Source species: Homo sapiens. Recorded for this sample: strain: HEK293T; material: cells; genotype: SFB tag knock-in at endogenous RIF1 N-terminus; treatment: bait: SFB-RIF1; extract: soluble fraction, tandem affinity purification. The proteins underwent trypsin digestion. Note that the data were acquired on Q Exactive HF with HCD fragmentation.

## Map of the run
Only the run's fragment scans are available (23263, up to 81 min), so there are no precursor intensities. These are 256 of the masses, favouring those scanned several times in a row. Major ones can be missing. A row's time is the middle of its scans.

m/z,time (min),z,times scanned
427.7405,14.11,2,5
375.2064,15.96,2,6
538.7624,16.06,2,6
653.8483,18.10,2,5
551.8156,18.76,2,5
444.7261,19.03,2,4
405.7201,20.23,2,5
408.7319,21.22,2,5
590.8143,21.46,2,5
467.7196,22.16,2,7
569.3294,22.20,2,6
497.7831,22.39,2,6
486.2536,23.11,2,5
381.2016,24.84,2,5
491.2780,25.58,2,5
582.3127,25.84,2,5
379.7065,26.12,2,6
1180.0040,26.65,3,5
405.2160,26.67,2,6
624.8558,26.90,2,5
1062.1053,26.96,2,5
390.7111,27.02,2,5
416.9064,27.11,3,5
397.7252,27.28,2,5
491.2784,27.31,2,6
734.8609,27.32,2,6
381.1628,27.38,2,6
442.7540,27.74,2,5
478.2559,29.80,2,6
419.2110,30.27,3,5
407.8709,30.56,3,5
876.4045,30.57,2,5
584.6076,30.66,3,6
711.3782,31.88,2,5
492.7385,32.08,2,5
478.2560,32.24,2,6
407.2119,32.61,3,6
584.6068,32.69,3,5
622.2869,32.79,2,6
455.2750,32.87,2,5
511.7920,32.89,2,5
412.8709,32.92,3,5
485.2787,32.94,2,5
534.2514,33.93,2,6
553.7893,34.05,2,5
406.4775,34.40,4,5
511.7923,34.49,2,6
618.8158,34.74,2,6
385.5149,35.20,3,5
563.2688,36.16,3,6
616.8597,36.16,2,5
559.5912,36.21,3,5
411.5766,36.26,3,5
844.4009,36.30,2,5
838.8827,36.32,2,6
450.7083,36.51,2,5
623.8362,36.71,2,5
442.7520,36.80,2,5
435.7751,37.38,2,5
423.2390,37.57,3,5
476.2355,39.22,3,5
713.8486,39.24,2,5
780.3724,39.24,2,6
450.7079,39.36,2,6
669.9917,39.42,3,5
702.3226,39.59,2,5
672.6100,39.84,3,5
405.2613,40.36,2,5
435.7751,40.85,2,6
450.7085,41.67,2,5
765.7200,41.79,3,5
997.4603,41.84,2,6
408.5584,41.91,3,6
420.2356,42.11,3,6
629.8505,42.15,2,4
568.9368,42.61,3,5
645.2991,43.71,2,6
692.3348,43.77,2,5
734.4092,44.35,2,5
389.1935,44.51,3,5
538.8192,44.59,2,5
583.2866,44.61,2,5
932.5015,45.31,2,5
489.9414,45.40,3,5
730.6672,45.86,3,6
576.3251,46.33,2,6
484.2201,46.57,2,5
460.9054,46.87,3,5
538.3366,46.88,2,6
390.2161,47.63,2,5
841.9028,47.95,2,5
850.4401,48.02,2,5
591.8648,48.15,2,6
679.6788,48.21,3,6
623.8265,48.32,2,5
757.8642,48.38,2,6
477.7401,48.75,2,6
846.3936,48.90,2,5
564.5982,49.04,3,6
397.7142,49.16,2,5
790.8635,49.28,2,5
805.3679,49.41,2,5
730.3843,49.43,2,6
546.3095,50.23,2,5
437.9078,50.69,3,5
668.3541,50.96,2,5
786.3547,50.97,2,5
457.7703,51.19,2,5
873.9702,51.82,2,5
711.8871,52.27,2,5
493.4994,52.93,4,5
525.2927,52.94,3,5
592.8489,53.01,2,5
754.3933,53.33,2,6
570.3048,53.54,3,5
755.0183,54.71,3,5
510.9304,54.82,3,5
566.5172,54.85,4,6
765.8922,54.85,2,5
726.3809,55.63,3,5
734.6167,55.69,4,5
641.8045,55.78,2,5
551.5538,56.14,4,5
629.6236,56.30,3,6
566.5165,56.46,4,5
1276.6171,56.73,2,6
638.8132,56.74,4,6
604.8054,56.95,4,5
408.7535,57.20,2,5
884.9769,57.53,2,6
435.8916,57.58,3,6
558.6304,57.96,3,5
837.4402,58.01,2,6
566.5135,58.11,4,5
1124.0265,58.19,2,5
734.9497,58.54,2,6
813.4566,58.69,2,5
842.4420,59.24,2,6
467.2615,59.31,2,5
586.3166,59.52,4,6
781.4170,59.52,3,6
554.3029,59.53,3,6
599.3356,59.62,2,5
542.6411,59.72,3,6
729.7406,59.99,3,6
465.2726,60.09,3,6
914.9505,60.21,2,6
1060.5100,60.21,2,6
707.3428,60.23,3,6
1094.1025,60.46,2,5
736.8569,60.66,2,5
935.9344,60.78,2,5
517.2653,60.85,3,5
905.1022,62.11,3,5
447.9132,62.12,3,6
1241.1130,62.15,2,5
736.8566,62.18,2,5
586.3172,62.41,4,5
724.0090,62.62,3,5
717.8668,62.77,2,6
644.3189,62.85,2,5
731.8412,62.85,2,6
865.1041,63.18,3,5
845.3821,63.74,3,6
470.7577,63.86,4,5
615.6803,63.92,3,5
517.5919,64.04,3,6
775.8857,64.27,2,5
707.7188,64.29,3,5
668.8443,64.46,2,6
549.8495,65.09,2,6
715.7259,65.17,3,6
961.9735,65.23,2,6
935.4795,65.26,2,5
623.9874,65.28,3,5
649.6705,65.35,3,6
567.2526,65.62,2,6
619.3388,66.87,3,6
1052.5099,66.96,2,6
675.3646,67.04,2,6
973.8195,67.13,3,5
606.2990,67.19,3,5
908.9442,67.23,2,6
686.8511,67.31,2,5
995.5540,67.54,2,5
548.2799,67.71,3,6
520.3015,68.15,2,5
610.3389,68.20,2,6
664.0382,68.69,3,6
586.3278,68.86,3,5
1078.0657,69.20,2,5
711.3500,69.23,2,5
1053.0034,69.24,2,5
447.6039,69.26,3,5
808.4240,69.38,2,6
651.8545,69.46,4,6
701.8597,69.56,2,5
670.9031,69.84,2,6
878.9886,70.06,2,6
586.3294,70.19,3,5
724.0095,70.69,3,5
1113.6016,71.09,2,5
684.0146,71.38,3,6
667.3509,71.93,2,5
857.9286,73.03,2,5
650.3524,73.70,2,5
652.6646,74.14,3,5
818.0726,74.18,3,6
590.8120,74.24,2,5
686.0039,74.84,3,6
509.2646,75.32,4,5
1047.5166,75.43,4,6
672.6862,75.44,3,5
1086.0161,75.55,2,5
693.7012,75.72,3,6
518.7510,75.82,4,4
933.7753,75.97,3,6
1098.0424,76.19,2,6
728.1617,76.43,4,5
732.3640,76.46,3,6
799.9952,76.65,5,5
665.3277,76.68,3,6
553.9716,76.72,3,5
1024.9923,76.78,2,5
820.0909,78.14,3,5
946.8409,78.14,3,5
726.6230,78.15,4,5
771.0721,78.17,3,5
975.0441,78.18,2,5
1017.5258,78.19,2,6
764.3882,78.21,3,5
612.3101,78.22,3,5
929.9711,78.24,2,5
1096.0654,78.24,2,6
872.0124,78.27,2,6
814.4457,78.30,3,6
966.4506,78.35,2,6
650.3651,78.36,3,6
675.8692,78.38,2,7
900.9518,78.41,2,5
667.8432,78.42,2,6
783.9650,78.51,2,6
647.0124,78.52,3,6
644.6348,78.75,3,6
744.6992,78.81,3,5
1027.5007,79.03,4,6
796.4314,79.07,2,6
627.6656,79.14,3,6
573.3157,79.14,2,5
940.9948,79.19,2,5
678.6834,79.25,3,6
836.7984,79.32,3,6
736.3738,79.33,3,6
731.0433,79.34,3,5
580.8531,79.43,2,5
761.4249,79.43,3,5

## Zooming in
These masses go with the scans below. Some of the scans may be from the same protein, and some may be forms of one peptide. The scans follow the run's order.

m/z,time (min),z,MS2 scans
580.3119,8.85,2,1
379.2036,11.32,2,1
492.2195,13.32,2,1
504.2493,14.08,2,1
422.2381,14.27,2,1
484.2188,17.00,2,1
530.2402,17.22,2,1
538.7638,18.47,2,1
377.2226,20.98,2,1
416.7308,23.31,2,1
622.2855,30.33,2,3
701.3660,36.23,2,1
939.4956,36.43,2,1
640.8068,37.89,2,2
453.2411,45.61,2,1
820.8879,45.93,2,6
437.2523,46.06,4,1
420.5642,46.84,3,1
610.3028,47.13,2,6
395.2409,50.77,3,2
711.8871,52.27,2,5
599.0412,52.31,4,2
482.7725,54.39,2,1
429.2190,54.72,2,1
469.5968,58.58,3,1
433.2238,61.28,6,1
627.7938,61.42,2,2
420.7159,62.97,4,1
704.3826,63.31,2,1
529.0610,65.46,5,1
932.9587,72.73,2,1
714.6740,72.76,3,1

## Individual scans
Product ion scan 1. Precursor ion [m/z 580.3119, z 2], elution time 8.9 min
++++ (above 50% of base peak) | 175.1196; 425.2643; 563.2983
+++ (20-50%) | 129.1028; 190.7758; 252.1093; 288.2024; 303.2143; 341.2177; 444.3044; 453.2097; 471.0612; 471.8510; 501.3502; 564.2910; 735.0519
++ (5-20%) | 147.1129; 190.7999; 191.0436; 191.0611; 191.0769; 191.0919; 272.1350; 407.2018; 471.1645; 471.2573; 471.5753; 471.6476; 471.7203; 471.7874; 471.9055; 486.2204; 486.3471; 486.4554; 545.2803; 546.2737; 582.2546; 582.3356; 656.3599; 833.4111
Best match: none found

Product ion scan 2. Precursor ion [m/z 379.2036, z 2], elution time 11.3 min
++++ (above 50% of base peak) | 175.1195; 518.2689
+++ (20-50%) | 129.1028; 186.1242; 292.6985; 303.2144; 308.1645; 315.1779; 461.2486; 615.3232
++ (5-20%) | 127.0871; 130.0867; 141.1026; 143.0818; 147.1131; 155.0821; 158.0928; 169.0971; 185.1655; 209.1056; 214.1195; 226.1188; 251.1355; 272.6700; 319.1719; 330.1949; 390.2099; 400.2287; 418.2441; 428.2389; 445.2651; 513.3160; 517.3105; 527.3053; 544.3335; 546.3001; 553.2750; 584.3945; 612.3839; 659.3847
Best match: AAPGAAGSR, 99%
Protein: Histone H1.10 (H1-10, Q92522)
Ions assigned: 175.1195 y1 +R | 319.1719 y3 +GS | 390.2099 y4 +A | 461.2486 y5 +A | 518.2689 y6 +G | 615.3232 y7 +P | 308.1645 y7++ | 143.0818 b2 +AA | 158.0928 y1-NH3 | 226.1188 int(APG)

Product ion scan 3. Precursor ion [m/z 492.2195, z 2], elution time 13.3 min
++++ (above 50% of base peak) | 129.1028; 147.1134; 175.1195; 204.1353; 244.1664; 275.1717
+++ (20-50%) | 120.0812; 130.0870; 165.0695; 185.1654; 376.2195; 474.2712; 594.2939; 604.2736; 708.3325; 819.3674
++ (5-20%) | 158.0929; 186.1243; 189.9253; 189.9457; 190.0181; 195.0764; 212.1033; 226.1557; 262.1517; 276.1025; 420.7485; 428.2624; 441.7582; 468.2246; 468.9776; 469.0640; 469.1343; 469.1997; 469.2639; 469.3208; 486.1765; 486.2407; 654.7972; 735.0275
Best match: M(ox)QNSMTAGK, 99%
Protein: Propionyl-CoA carboxylase alpha chain, mitochondrial (PCCA, P05165)
Ions assigned: 147.1134 y1 +K | 204.1353 y2 +G | 275.1717 y3 +A | 376.2195 y4 +T | 594.2939 y6 +SM | 708.3325 y7 +N | 276.1025 b2 +M(ox)Q | 129.1028 y1-H2O | 130.0870 y1-NH3 | 186.1243 y2-H2O | 819.3674 y8-NH3 | 212.1033 b2-CH4SO

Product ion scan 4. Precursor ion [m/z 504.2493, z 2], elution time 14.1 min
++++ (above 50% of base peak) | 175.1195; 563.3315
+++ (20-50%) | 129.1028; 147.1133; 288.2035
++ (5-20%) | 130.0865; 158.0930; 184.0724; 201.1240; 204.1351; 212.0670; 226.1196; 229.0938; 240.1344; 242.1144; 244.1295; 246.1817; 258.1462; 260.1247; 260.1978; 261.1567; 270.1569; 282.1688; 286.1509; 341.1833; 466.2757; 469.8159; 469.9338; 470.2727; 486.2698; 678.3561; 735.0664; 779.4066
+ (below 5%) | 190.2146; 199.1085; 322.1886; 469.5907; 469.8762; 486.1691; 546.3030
Best match: NNTDPYKR, 99%
Protein: Nuclear pore complex protein Nup93 (NUP93, Q8N1F7)
Ions assigned: 175.1195 y1 +R | 466.2757 y3 +YK | 563.3315 y4 +P | 282.1688 y4++ | 678.3561 y5 +D | 779.4066 y6 +T | 229.0938 b2 +NN | 158.0930 y1-NH3 | 546.3030 y4-NH3 | 212.0670 b2-NH3

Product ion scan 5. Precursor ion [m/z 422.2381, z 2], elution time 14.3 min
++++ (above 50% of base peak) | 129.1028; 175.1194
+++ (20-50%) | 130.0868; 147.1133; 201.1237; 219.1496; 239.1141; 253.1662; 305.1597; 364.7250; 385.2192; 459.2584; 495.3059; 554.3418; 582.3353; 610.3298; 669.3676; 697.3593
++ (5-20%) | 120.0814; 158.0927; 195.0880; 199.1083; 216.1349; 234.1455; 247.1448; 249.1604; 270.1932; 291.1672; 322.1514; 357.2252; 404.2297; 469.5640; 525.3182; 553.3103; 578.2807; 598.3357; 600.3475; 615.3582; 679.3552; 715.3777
Best match: DLRPAGSK, 99%
Protein: Very-long-chain enoyl-CoA reductase (TECR, Q9NZ01)
Ions assigned: 147.1133 y1 +K | 234.1455 y2 +S | 291.1672 y3 +G | 459.2584 y5 +PA | 615.3582 y6 +R | 364.7250 y7++ +L | 385.2192 b3 +DLR | 553.3103 b5 +PA | 610.3298 b6 +G | 697.3593 b7 +S | 129.1028 y1-H2O | 130.0868 y1-NH3 | 216.1349 y2-H2O | 598.3357 y6-NH3 | 679.3552 b7-H2O | 201.1237 a2 | 357.2252 a3 | 525.3182 a5 | 582.3353 a6 | 669.3676 a7 | 270.1932 int(LR)

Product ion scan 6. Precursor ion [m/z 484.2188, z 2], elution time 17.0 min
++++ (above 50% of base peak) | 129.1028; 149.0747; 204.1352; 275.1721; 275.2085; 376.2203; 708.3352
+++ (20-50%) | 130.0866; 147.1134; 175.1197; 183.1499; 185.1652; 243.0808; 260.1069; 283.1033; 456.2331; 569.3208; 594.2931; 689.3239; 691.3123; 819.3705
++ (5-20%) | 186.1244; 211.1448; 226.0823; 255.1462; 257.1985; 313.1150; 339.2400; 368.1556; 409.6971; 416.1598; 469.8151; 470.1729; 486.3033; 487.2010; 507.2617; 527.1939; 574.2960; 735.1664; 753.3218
Relative to scan 3, this peptide measures about 16.00 Da lighter. Recurring here: that scan's y1, y2, y3, y4, y6 and y7. Moved by the same mass: that scan's b2 to 260.1069.
Best match: MQNSMTAGK, 90%
Protein: Propionyl-CoA carboxylase alpha chain, mitochondrial (PCCA, P05165)
Ions assigned: 147.1134 y1 +K | 204.1352 y2 +G | 275.1721 y3 +A | 376.2203 y4 +T | 507.2617 y5 +M | 594.2931 y6 +S | 708.3352 y7 +N | 260.1069 b2 +MQ | 129.1028 y1-H2O | 130.0866 y1-NH3 | 186.1244 y2-H2O | 691.3123 y7-NH3 | 819.3705 y8-NH3 | 409.6971 y8-H2O++ | 243.0808 b2-NH3

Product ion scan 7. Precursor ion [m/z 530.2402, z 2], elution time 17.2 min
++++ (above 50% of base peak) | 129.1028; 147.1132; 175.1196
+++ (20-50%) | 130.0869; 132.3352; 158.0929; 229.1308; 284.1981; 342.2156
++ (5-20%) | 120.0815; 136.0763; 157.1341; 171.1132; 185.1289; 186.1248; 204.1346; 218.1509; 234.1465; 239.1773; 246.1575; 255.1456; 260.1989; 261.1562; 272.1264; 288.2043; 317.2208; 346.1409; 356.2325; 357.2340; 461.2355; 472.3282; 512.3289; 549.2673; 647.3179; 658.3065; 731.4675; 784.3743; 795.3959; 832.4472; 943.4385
Best match: C[+71.0371]THWAEGGK, 90%
Protein: C-1-tetrahydrofolate synthase, cytoplasmic (MTHFD1, P11586)
Ions assigned: 147.1132 y1 +K | 204.1346 y2 +G | 261.1562 y3 +G | 461.2355 y5 +AE | 647.3179 y6 +W | 784.3743 y7 +H | 129.1028 y1-H2O | 130.0869 y1-NH3 | 186.1248 y2-H2O

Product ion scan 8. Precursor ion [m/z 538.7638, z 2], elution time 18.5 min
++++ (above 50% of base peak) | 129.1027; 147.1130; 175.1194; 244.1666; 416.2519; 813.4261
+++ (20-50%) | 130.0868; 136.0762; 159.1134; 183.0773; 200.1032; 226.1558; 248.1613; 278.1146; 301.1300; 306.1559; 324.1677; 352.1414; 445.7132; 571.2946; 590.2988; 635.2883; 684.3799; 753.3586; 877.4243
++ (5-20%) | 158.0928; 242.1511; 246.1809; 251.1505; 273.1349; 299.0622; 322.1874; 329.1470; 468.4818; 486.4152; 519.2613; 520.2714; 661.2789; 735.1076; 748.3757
Best match: SVHYC[+71.0371]PATK, 90%
Protein: DNA replication licensing factor MCM3 (MCM3, P25205)
Ions assigned: 147.1130 y1 +K | 248.1613 y2 +T | 416.2519 y4 +PA | 590.2988 y5 +C[+71.0371] | 753.3586 y6 +Y | 445.7132 y7++ +H | 324.1677 b3 +SVH | 661.2789 b5 +YC[+71.0371] | 129.1027 y1-H2O | 130.0868 y1-NH3 | 306.1559 b3-H2O | 159.1134 a2 | 136.0762 immonium Y

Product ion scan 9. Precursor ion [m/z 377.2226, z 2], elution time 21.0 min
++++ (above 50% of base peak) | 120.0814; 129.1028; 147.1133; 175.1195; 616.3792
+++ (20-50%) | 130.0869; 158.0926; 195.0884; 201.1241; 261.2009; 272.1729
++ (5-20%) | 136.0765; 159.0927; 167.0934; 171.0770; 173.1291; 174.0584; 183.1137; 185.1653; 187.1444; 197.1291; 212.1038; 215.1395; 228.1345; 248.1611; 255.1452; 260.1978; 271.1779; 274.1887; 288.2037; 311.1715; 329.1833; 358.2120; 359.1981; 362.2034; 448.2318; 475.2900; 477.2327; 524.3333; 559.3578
Best match: HGGLTLR, 95%
Protein: WD repeat-containing protein 18 (WDR18, Q9BV38)
Ions assigned: 175.1195 y1 +R | 288.2037 y2 +L | 559.3578 y5 +GLT | 616.3792 y6 +G | 195.0884 b2 +HG | 158.0926 y1-NH3 | 271.1779 y2-NH3 | 448.2318 b5-H2O | 167.0934 a2 | 228.1345 int(GGL) | 329.1833 int(GGLT)

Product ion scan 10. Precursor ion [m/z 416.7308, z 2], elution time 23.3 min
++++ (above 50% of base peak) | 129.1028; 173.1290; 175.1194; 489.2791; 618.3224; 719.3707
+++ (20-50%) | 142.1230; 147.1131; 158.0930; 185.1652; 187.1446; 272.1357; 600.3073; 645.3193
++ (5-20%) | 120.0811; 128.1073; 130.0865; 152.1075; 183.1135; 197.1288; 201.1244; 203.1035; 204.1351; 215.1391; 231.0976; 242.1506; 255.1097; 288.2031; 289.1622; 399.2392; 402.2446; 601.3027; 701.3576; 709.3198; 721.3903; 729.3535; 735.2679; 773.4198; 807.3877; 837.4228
Best match: LTESINR, 99%
Protein: DNA replication licensing factor MCM3 (MCM3, P25205)
Ions assigned: 175.1194 y1 +R | 289.1622 y2 +N | 402.2446 y3 +I | 489.2791 y4 +S | 618.3224 y5 +E | 719.3707 y6 +T | 215.1391 b2 +LT | 158.0930 y1-NH3 | 272.1357 y2-NH3 | 600.3073 y5-H2O | 701.3576 y6-H2O | 197.1288 b2-H2O | 187.1446 a2 | 173.1290 int(SI-CO) | 183.1135 int(SI-H2O) | 201.1244 int(SI) | 203.1035 int(TE-CO) | 231.0976 int(TE)

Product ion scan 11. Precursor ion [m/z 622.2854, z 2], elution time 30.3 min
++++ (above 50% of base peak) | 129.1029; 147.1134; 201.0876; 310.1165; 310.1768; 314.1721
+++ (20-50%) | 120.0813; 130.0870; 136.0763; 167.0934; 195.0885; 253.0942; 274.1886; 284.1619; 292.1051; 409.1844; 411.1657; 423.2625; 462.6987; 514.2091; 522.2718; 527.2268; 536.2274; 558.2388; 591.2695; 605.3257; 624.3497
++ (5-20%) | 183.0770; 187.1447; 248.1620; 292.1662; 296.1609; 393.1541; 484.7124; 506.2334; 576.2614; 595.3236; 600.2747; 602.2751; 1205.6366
Best match: not identified

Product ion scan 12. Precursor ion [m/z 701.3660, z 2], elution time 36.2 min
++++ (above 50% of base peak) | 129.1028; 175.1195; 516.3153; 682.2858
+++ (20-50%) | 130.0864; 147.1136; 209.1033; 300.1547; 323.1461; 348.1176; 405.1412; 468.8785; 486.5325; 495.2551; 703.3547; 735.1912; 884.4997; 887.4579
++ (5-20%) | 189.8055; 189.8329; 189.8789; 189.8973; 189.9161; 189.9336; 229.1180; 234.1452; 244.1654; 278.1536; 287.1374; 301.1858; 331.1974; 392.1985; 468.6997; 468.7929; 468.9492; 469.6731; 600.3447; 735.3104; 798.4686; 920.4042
Best match: GTDTQTPAVLSPSK, 55%; alternatively other, 45%
Protein: 28S rRNA (cytosine(4447)-C(5))-methyltransferase (NOP2, P46087), if the peptide is right
Ions assigned: 147.1136 y1 +K | 234.1452 y2 +S | 331.1974 y3 +P | 798.4686 y8 | 129.1028 y1-H2O | 130.0864 y1-NH3

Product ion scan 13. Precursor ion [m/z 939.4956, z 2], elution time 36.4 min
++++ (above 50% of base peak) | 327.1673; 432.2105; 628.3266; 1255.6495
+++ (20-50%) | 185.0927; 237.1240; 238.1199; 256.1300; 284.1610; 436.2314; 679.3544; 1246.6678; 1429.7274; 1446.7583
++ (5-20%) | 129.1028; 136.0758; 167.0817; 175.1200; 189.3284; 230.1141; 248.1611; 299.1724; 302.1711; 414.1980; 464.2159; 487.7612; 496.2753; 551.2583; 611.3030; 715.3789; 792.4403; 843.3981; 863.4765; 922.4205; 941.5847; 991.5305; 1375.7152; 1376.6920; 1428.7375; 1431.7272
Best match: no confident match

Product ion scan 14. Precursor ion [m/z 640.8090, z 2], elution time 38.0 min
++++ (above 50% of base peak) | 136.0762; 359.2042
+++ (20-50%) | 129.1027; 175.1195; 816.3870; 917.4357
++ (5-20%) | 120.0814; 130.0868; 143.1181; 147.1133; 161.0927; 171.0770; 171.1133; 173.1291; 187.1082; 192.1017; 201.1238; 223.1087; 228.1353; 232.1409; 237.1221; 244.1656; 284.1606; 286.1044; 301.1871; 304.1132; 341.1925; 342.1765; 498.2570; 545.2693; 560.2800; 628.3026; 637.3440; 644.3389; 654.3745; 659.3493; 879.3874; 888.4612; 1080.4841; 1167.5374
Best match: LSSGGGSSSETVGR, 75%; alternatively other, 25%
Protein: Rho guanine nucleotide exchange factor 17 (ARHGEF17, Q96PE2), if the peptide is right
Ions assigned: 175.1195 y1 +R | 232.1409 y2 +G | 1080.4841 y12 | 201.1238 b2 +LS | 173.1291 a2

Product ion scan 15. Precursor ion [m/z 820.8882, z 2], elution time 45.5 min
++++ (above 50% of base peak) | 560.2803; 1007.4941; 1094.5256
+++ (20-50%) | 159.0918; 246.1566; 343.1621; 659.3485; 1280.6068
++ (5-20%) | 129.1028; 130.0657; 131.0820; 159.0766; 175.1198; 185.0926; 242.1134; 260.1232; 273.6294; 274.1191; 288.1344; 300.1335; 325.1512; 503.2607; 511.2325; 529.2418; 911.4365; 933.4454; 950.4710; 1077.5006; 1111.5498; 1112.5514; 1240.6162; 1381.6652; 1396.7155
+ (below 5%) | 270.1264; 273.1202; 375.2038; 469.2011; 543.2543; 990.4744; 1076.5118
Best match: unidentified

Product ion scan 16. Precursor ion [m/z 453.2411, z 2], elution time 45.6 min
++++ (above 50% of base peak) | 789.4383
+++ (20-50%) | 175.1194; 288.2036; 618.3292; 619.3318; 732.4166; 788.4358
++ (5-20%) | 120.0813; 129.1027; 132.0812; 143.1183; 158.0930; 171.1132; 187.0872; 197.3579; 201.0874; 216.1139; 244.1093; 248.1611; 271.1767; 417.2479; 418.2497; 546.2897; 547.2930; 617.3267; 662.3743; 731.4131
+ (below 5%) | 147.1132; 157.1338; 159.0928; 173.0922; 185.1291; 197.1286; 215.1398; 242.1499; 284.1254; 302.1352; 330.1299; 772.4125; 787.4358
Best match: VPYEEIR, 80%; alternatively other, 20%
Ions assigned: 175.1194 y1 +R | 288.2036 y2 +I | 417.2479 y3 +E | 546.2897 y4 +E | 197.1286 b2 +VP | 158.0930 y1-NH3 | 271.1767 y2-NH3

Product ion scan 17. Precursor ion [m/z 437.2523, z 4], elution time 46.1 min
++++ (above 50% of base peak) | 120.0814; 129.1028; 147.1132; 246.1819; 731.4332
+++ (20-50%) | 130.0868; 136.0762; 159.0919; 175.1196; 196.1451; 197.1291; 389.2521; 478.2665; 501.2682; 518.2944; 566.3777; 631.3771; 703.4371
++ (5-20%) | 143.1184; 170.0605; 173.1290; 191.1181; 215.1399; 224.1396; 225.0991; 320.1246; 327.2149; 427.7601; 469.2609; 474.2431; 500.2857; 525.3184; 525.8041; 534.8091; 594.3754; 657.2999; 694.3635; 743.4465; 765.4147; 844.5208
Best match: LGLRPGIHHSLFGDVK, 90%
Protein: Melanoma-associated antigen D2 (MAGED2, Q9UNF1)
Ions assigned: 147.1132 y1 +K | 246.1819 y2 +V | 765.4147 y7 | 594.3754 b6 | 844.5208 b8 +IH | 534.8091 b10++ +HS | 129.1028 y1-H2O | 130.0868 y1-NH3 | 525.8041 b10-H2O++ | 143.1184 a2 | 566.3777 a6 | 320.1246 int(FGD) | 327.2149 int(GLR) | 120.0814 immonium F

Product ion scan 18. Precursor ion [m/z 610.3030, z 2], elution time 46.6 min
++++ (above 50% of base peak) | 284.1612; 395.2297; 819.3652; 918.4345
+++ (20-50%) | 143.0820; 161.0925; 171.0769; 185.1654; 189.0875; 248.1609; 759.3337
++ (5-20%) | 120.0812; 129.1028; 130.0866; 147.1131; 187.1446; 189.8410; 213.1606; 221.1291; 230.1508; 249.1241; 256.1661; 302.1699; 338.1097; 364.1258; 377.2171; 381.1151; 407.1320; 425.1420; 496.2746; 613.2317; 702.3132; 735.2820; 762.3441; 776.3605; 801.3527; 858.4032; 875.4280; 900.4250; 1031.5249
Best match: no reliable match

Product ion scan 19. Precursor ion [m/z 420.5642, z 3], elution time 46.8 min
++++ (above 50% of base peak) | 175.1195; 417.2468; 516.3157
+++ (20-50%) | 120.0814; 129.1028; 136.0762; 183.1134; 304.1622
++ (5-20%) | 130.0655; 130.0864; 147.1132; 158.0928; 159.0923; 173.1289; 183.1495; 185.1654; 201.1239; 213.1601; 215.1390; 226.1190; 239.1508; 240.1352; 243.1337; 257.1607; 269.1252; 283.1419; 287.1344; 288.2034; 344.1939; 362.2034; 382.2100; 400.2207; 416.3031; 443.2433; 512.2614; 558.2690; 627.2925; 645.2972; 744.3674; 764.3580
Best match: KQWDSVVLER, 99%
Protein: Protein pelota homolog (PELO, Q9BRX2)
Ions assigned: 175.1195 y1 +R | 304.1622 y2 +E | 417.2468 y3 +L | 516.3157 y4 +V | 257.1607 b2 +KQ | 443.2433 b3 +W | 558.2690 b4 +D | 645.2972 b5 +S | 744.3674 b6 +V | 158.0928 y1-NH3 | 287.1344 y2-NH3 | 400.2207 y3-NH3 | 239.1508 b2-H2O | 240.1352 b2-NH3 | 627.2925 b5-H2O | 185.1654 int(VL-CO) | 213.1601 int(VL) | 215.1390 int(LE-CO) | 243.1337 int(LE) | 159.0923 immonium W

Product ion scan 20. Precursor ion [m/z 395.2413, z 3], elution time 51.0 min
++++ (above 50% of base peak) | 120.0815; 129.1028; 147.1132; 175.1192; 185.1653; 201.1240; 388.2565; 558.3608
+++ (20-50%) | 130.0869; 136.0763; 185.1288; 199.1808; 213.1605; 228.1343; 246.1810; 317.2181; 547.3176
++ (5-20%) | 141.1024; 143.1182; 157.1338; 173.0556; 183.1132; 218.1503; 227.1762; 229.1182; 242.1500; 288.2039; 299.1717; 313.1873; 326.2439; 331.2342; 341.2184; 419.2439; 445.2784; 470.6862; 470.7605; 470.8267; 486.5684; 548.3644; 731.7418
Best match: not identified

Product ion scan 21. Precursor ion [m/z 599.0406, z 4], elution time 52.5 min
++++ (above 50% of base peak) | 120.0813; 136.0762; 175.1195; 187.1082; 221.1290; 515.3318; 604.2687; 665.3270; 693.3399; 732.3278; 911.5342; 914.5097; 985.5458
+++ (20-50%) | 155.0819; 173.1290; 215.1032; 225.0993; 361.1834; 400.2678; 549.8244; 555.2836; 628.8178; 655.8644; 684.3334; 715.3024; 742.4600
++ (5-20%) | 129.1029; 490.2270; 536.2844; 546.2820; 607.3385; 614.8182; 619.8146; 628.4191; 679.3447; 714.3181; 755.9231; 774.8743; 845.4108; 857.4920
Best match: none found

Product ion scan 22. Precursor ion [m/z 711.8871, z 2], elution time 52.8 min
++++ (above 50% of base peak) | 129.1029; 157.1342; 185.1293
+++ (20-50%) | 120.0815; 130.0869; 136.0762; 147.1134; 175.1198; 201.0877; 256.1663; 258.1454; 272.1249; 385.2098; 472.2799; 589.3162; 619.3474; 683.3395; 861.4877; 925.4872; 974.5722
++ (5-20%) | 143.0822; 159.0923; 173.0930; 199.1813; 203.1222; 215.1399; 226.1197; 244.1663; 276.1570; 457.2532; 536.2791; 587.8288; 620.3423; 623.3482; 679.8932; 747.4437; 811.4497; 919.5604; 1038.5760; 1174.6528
Best match: LAAELNKFM(ox)LEK, 99%
Protein: Propionyl-CoA carboxylase alpha chain, mitochondrial (PCCA, P05165)
Ions assigned: 147.1134 y1 +K | 276.1570 y2 +E | 536.2791 y4 +M(ox)L | 683.3395 y5 +F | 811.4497 y6 +K | 925.4872 y7 +N | 1038.5760 y8 +L | 185.1293 b2 +LA | 256.1663 b3 +A | 385.2098 b4 +E | 129.1029 y1-H2O | 130.0869 y1-NH3 | 258.1454 y2-H2O | 472.2799 y4-CH4SO | 619.3474 y5-CH4SO | 747.4437 y6-CH4SO | 861.4877 y7-CH4SO | 974.5722 y8-CH4SO | 1174.6528 y10-CH4SO | 157.1342 a2 | 679.8932 precursor-CH4SO++ | 143.0822 int(AA) | 173.0930 int(AE-CO) | 201.0877 int(AE) | 272.1249 int(AAE) | 120.0815 immonium F

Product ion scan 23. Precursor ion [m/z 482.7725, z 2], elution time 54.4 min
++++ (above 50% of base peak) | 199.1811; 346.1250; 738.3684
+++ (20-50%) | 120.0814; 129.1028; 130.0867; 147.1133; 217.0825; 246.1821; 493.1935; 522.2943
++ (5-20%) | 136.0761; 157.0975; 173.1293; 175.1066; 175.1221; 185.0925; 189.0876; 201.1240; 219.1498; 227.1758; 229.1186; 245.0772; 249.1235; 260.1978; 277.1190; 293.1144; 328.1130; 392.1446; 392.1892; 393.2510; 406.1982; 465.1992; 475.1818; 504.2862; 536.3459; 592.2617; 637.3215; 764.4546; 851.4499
Best match: LITDEFVK, 99%
Protein: Melanoma-associated antigen D2 (MAGED2, Q9UNF1) (or a close relative)
Ions assigned: 147.1133 y1 +K | 246.1821 y2 +V | 393.2510 y3 +F | 522.2943 y4 +E | 637.3215 y5 +D | 738.3684 y6 +T | 851.4499 y7 +I | 227.1758 b2 +LI | 129.1028 y1-H2O | 130.0867 y1-NH3 | 504.2862 y4-H2O | 199.1811 a2 | 189.0876 int(TD-CO) | 217.0825 int(TD) | 245.0772 int(DE) | 249.1235 int(EF-CO) | 277.1190 int(EF) | 328.1130 int(TDE-H2O) | 346.1250 int(TDE) | 392.1446 int(DEF) | 493.1935 int(TDEF) | 120.0814 immonium F

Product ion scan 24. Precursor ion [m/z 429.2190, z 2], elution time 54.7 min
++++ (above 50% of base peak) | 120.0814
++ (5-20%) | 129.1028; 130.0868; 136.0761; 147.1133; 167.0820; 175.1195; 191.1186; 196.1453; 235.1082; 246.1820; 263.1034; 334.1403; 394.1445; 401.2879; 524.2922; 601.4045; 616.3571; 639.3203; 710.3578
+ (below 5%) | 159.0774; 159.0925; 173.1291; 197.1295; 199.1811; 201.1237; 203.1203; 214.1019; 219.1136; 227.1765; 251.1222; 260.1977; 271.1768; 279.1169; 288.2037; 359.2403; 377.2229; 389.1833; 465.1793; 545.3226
Best match: FADFMVK, 90%
Protein: Glycine--tRNA ligase (GARS1, P41250)
Ions assigned: 147.1133 y1 +K | 246.1820 y2 +V | 377.2229 y3 +M | 524.2922 y4 +F | 639.3203 y5 +D | 710.3578 y6 +A | 219.1136 b2 +FA | 334.1403 b3 +D | 129.1028 y1-H2O | 130.0868 y1-NH3 | 191.1186 a2 | 235.1082 int(DF-CO) | 251.1222 int(FM-CO) | 263.1034 int(DF) | 279.1169 int(FM) | 394.1445 int(DFM) | 465.1793 int(ADFM) | 120.0814 immonium F

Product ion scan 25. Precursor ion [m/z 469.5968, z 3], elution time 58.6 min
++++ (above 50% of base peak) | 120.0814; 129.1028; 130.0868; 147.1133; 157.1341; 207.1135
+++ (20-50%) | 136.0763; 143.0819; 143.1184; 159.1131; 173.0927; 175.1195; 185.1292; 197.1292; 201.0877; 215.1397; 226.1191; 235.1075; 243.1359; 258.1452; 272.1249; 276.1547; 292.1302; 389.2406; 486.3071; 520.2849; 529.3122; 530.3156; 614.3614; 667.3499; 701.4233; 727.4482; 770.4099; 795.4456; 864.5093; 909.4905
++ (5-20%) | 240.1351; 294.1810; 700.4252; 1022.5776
Against scan 22, the neutral mass is about 15.99 Da lighter. Recurring here: that scan's b2, y1 and y2. Shifted by that mass: that scan's y4 to 520.2849, y5 to 667.3499, y6 to 795.4456, y7 to 909.4905, y8 to 1022.5776.
Best match: LAAELNKFMLEK, 99%
Protein: Propionyl-CoA carboxylase alpha chain, mitochondrial (PCCA, P05165)
Ions assigned: 147.1133 y1 +K | 276.1547 y2 +E | 389.2406 y3 +L | 520.2849 y4 +M | 667.3499 y5 +F | 795.4456 y6 +K | 909.4905 y7 +N | 1022.5776 y8 +L | 185.1292 b2 +LA | 129.1028 y1-H2O | 130.0868 y1-NH3 | 258.1452 y2-H2O | 157.1341 a2 | 272.1249 int(AAE) | 120.0814 immonium F

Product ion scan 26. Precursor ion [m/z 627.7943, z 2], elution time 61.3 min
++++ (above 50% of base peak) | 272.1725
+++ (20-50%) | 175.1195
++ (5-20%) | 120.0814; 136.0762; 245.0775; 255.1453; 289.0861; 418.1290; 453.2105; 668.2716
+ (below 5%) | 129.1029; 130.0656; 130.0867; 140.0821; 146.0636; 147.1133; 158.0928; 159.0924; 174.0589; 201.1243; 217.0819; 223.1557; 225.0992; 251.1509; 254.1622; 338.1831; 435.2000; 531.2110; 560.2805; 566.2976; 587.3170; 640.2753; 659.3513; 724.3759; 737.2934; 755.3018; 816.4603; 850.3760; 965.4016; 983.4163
Best match: (ac)-MDELHSLDPR, 99%
Protein: Serine/threonine-protein kinase tousled-like 1 (TLK1, Q9UKI8)
Ions assigned: 175.1195 y1 +R | 272.1725 y2 +P | 587.3170 y5 +SLD | 724.3759 y6 +H | 174.0589 b1 +(ac)-M | 289.0861 b2 +D | 418.1290 b3 +E | 531.2110 b4 +L | 668.2716 b5 +H | 755.3018 b6 +S | 983.4163 b8 +LD | 158.0928 y1-NH3 | 254.1622 y2-H2O | 255.1453 y2-NH3 | 737.2934 b6-H2O | 850.3760 b7-H2O | 965.4016 b8-H2O | 146.0636 a1 | 640.2753 a5 | 201.1243 int(SL) | 217.0819 int(DE-CO) | 223.1557 int(LH-CO) | 225.0992 int(HS) | 245.0775 int(DE) | 251.1509 int(LH) | 338.1831 int(LHS) | 453.2105 int(HSLD)

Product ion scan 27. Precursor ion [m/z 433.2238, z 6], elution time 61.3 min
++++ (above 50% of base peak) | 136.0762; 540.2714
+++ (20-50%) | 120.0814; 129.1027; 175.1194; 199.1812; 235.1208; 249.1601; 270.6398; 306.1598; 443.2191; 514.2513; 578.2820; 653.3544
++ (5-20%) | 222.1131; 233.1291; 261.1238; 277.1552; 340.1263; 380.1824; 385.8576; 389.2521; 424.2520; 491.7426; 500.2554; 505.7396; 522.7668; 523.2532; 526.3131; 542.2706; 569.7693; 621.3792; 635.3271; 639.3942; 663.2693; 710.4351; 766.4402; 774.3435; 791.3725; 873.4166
Best match: KEDRFDVHQLANDPYLLPHMR, 90%
Protein: Serine/threonine-protein kinase tousled-like 1 (TLK1, Q9UKI8)
Ions assigned: 175.1194 y1 +R | 306.1598 y2 +M | 443.2191 y3 +H | 222.1131 y3++ | 540.2714 y4 +P | 270.6398 y4++ | 653.3544 y5 +L | 766.4402 y6 +L | 791.3725 b6 | 514.2513 b8++ +VH | 578.2820 b9++ +Q | 385.8576 b9+++ | 774.3435 b6-NH3 | 873.4166 b7-NH3 | 505.7396 b8-NH3++ | 569.7693 b9-NH3++ | 233.1291 int(PY-CO) | 235.1208 int(PH) | 249.1601 int(YL-CO) | 261.1238 int(PY) | 277.1552 int(YL) | 120.0814 immonium F | 136.0762 immonium Y
Further peaks fit a co-eluting peptide: SGVSDHWALDDHHALHLTR (5+), giving 389.2521 y3 | 526.3131 y4 | 639.3942 y5 | 710.4351 y6

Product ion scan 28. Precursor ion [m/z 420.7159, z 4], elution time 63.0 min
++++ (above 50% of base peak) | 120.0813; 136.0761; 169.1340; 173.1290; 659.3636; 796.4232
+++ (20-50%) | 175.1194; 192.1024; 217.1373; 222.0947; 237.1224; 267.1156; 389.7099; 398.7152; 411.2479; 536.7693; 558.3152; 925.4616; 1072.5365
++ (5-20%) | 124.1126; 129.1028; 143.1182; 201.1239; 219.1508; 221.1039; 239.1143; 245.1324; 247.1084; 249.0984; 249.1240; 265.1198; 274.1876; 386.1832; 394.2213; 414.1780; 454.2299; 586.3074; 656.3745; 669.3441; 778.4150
Best match: IMYTVFEHTFHVR, 99%
Protein: Glycine--tRNA ligase (GARS1, P41250)
Ions assigned: 175.1194 y1 +R | 274.1876 y2 +V | 411.2479 y3 +H | 558.3152 y4 +F | 659.3636 y5 +T | 796.4232 y6 +H | 398.7152 y6++ | 925.4616 y7 +E | 1072.5365 y8 +F | 536.7693 y8++ | 586.3074 y9++ +V | 245.1324 b2 +IM | 394.2213 y3-NH3 | 778.4150 y6-H2O | 389.7099 y6-H2O++ | 454.2299 y7-H2O++ | 217.1373 a2 | 173.1290 int(TV-CO) | 201.1239 int(TV) | 221.1039 int(HT-H2O) | 237.1224 int(YT-CO) | 239.1143 int(HT) | 247.1084 int(YT-H2O) | 249.1240 int(TF) | 265.1198 int(YT) | 386.1832 int(HTF) | 414.1780 int(FEH) | 120.0813 immonium F | 136.0761 immonium Y

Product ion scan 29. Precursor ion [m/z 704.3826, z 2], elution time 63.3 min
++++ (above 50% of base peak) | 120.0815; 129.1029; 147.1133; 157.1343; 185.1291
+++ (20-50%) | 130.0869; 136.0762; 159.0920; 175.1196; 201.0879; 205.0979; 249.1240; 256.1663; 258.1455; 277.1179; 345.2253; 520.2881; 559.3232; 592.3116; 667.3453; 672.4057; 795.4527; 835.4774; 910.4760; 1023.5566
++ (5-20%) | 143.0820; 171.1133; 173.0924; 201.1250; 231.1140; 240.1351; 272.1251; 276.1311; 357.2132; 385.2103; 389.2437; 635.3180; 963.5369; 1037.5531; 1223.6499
Relative to scan 25, the neutral mass is about 0.98 Da heavier. Shared peaks include that scan's b2, y1, y3, y4, y5 and y6. Shifted by that mass: that scan's y7 to 910.4760, y8 to 1023.5566.
Best match: LAAELN(deam)KFMLEK, 99%
Protein: Propionyl-CoA carboxylase alpha chain, mitochondrial (PCCA, P05165)
Ions assigned: 147.1133 y1 +K | 389.2437 y3 +LE | 520.2881 y4 +M | 667.3453 y5 +F | 795.4527 y6 +K | 910.4760 y7 +N(deam) | 1023.5566 y8 +L | 1223.6499 y10 +AE | 185.1291 b2 +LA | 256.1663 b3 +A | 385.2103 b4 +E | 129.1029 y1-H2O | 130.0869 y1-NH3 | 258.1455 y2-H2O | 157.1343 a2 | 357.2132 a4 | 143.0820 int(AA) | 173.0924 int(AE-CO) | 201.0879 int(AE) | 272.1251 int(AAE) | 120.0815 immonium F

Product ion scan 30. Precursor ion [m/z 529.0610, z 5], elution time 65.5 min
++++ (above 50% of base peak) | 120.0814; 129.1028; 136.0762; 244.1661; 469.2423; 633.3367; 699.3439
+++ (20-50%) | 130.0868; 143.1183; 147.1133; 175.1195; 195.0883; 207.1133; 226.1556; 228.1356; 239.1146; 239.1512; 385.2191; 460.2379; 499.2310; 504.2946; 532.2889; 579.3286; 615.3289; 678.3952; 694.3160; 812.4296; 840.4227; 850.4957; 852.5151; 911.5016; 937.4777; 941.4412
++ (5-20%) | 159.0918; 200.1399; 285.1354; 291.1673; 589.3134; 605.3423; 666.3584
Best match: VREFTMAEIEHFVDPSEKDHPK, 90%
Protein: Glycine--tRNA ligase (GARS1, P41250)
Ions assigned: 147.1133 y1 +K | 244.1661 y2 +P | 840.4227 y7 | 937.4777 y8 +P | 469.2423 y8++ | 385.2191 b3 +VRE | 532.2889 b4 +F | 633.3367 b5 +T | 129.1028 y1-H2O | 130.0868 y1-NH3 | 226.1556 y2-H2O | 460.2379 y8-H2O++ | 239.1512 b2-NH3 | 615.3289 b5-H2O | 504.2946 a4 | 605.3423 a5 | 285.1354 int(HF) | 499.2310 int(HFVD) | 694.3160 int(PSEKDH) | 120.0814 immonium F

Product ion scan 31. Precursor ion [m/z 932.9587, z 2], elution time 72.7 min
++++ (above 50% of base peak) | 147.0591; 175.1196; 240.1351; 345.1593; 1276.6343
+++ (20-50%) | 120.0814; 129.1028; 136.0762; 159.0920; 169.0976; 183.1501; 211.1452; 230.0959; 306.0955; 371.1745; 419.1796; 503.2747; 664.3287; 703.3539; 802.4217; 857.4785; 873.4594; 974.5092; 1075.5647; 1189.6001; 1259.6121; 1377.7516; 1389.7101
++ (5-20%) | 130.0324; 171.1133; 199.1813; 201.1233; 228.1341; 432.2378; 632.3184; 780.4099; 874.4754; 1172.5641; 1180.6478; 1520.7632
Best match: AVC[+71.0371]MLSNTTAVAEAWAR, 90%
Protein: Tubulin alpha-1C chain (TUBA1C, Q9BQE3)
Ions assigned: 175.1196 y1 +R | 432.2378 y3 +WA | 503.2747 y4 +A | 632.3184 y5 +E | 703.3539 y6 +A | 802.4217 y7 +V | 873.4594 y8 +A | 974.5092 y9 +T | 1075.5647 y10 +T | 1189.6001 y11 +N | 1276.6343 y12 +S | 1389.7101 y13 +L | 1520.7632 y14 +M | 171.1133 b2 +AV | 345.1593 b3 +C[+71.0371] | 1172.5641 y11-NH3 | 1259.6121 y12-NH3 | 201.1233 int(LS) | 306.0955 int(C[+71.0371]M) | 419.1796 int(C[+71.0371]ML) | 159.0920 immonium W

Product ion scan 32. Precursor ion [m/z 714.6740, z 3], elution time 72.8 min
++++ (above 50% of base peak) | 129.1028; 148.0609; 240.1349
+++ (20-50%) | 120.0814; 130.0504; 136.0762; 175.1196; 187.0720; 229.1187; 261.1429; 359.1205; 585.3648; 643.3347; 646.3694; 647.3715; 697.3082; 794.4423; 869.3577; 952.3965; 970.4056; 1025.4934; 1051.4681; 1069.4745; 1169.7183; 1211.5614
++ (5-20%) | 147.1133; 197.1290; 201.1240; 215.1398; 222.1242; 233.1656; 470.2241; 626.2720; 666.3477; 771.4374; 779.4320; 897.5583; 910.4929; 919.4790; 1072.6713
Best match: SVHC[+71.0371]QAGDTVGEGDLLVELE, 90%
Protein: Propionyl-CoA carboxylase alpha chain, mitochondrial (PCCA, P05165)
Ions assigned: 148.0609 y1 +E | 261.1429 y2 +L | 626.2720 b5 | 697.3082 b6 +A | 869.3577 b8 +GD | 970.4056 b9 +T | 1069.4745 b10 +V | 130.0504 y1-H2O | 952.3965 b9-H2O | 1051.4681 b10-H2O | 359.1205 int(GEGD)

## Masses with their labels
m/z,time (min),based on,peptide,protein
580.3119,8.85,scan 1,not assigned,-
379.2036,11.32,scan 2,AAPGAAGSR,H1-10
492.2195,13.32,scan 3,M(ox)QNSMTAGK,PCCA
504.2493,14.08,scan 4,NNTDPYKR,NUP93
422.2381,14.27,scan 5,DLRPAGSK,TECR
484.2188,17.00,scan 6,MQNSMTAGK,PCCA
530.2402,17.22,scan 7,C[+71.0371]THWAEGGK,MTHFD1
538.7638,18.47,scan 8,SVHYC[+71.0371]PATK,MCM3
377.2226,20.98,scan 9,HGGLTLR,WDR18
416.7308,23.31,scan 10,LTESINR,MCM3
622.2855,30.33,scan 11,not assigned,-
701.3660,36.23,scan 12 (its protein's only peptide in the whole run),GTDTQTPAVLSPSK (uncertain),"NOP2, if the peptide is right (rests on one peptide)"
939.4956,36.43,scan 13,not assigned,-
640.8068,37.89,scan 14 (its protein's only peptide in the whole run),LSSGGGSSSETVGR (uncertain),"ARHGEF17, if the peptide is right (rests on one peptide)"
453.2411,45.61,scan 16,VPYEEIR (uncertain),-
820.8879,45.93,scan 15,not assigned,-
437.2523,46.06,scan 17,LGLRPGIHHSLFGDVK,MAGED2
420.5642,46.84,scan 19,KQWDSVVLER,PELO
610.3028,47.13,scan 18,not assigned,-
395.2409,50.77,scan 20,not assigned,-
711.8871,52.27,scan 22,LAAELNKFM(ox)LEK,PCCA
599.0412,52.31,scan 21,not assigned,-
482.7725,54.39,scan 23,LITDEFVK,MAGED2 (or a close relative)
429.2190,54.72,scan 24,FADFMVK,GARS1
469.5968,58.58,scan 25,LAAELNKFMLEK,PCCA
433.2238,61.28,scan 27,KEDRFDVHQLANDPYLLPHMR,TLK1
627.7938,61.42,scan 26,(ac)-MDELHSLDPR,TLK1
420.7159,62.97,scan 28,IMYTVFEHTFHVR,GARS1
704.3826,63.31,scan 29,LAAELN(deam)KFMLEK,PCCA
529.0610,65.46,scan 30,VREFTMAEIEHFVDPSEKDHPK,GARS1
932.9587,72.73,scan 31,AVC[+71.0371]MLSNTTAVAEAWAR,TUBA1C
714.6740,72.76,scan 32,SVHC[+71.0371]QAGDTVGEGDLLVELE,PCCA

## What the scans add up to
- Scans 3, 6, 22, 25, 29 and 32: 3 peptides of Propionyl-CoA carboxylase alpha chain, mitochondrial (PCCA, P05165). These scans cover residues 642-653, 695-703 and 709-728 of its 728 residues.
- Scans 8 and 10: 2 peptides of DNA replication licensing factor MCM3 (MCM3, P25205). These scans cover residues 144-152 and 768-774 of its 808 residues.
- Scans 17 and 23: 2 peptides of Melanoma-associated antigen D2 (MAGED2, Q9UNF1). These scans cover residues 398-413 and 415-422 of its 606 residues. 1 of the peptides could also come from a close relative.
- Scans 24, 28 and 30: 3 peptides of Glycine--tRNA ligase (GARS1, P41250). These scans cover residues 198-204, 343-364 and 584-596 of its 739 residues.
- Scans 26 and 27: 2 peptides of Serine/threonine-protein kinase tousled-like 1 (TLK1, Q9UKI8). These scans cover residues 49-58 and 719-739 of its 766 residues.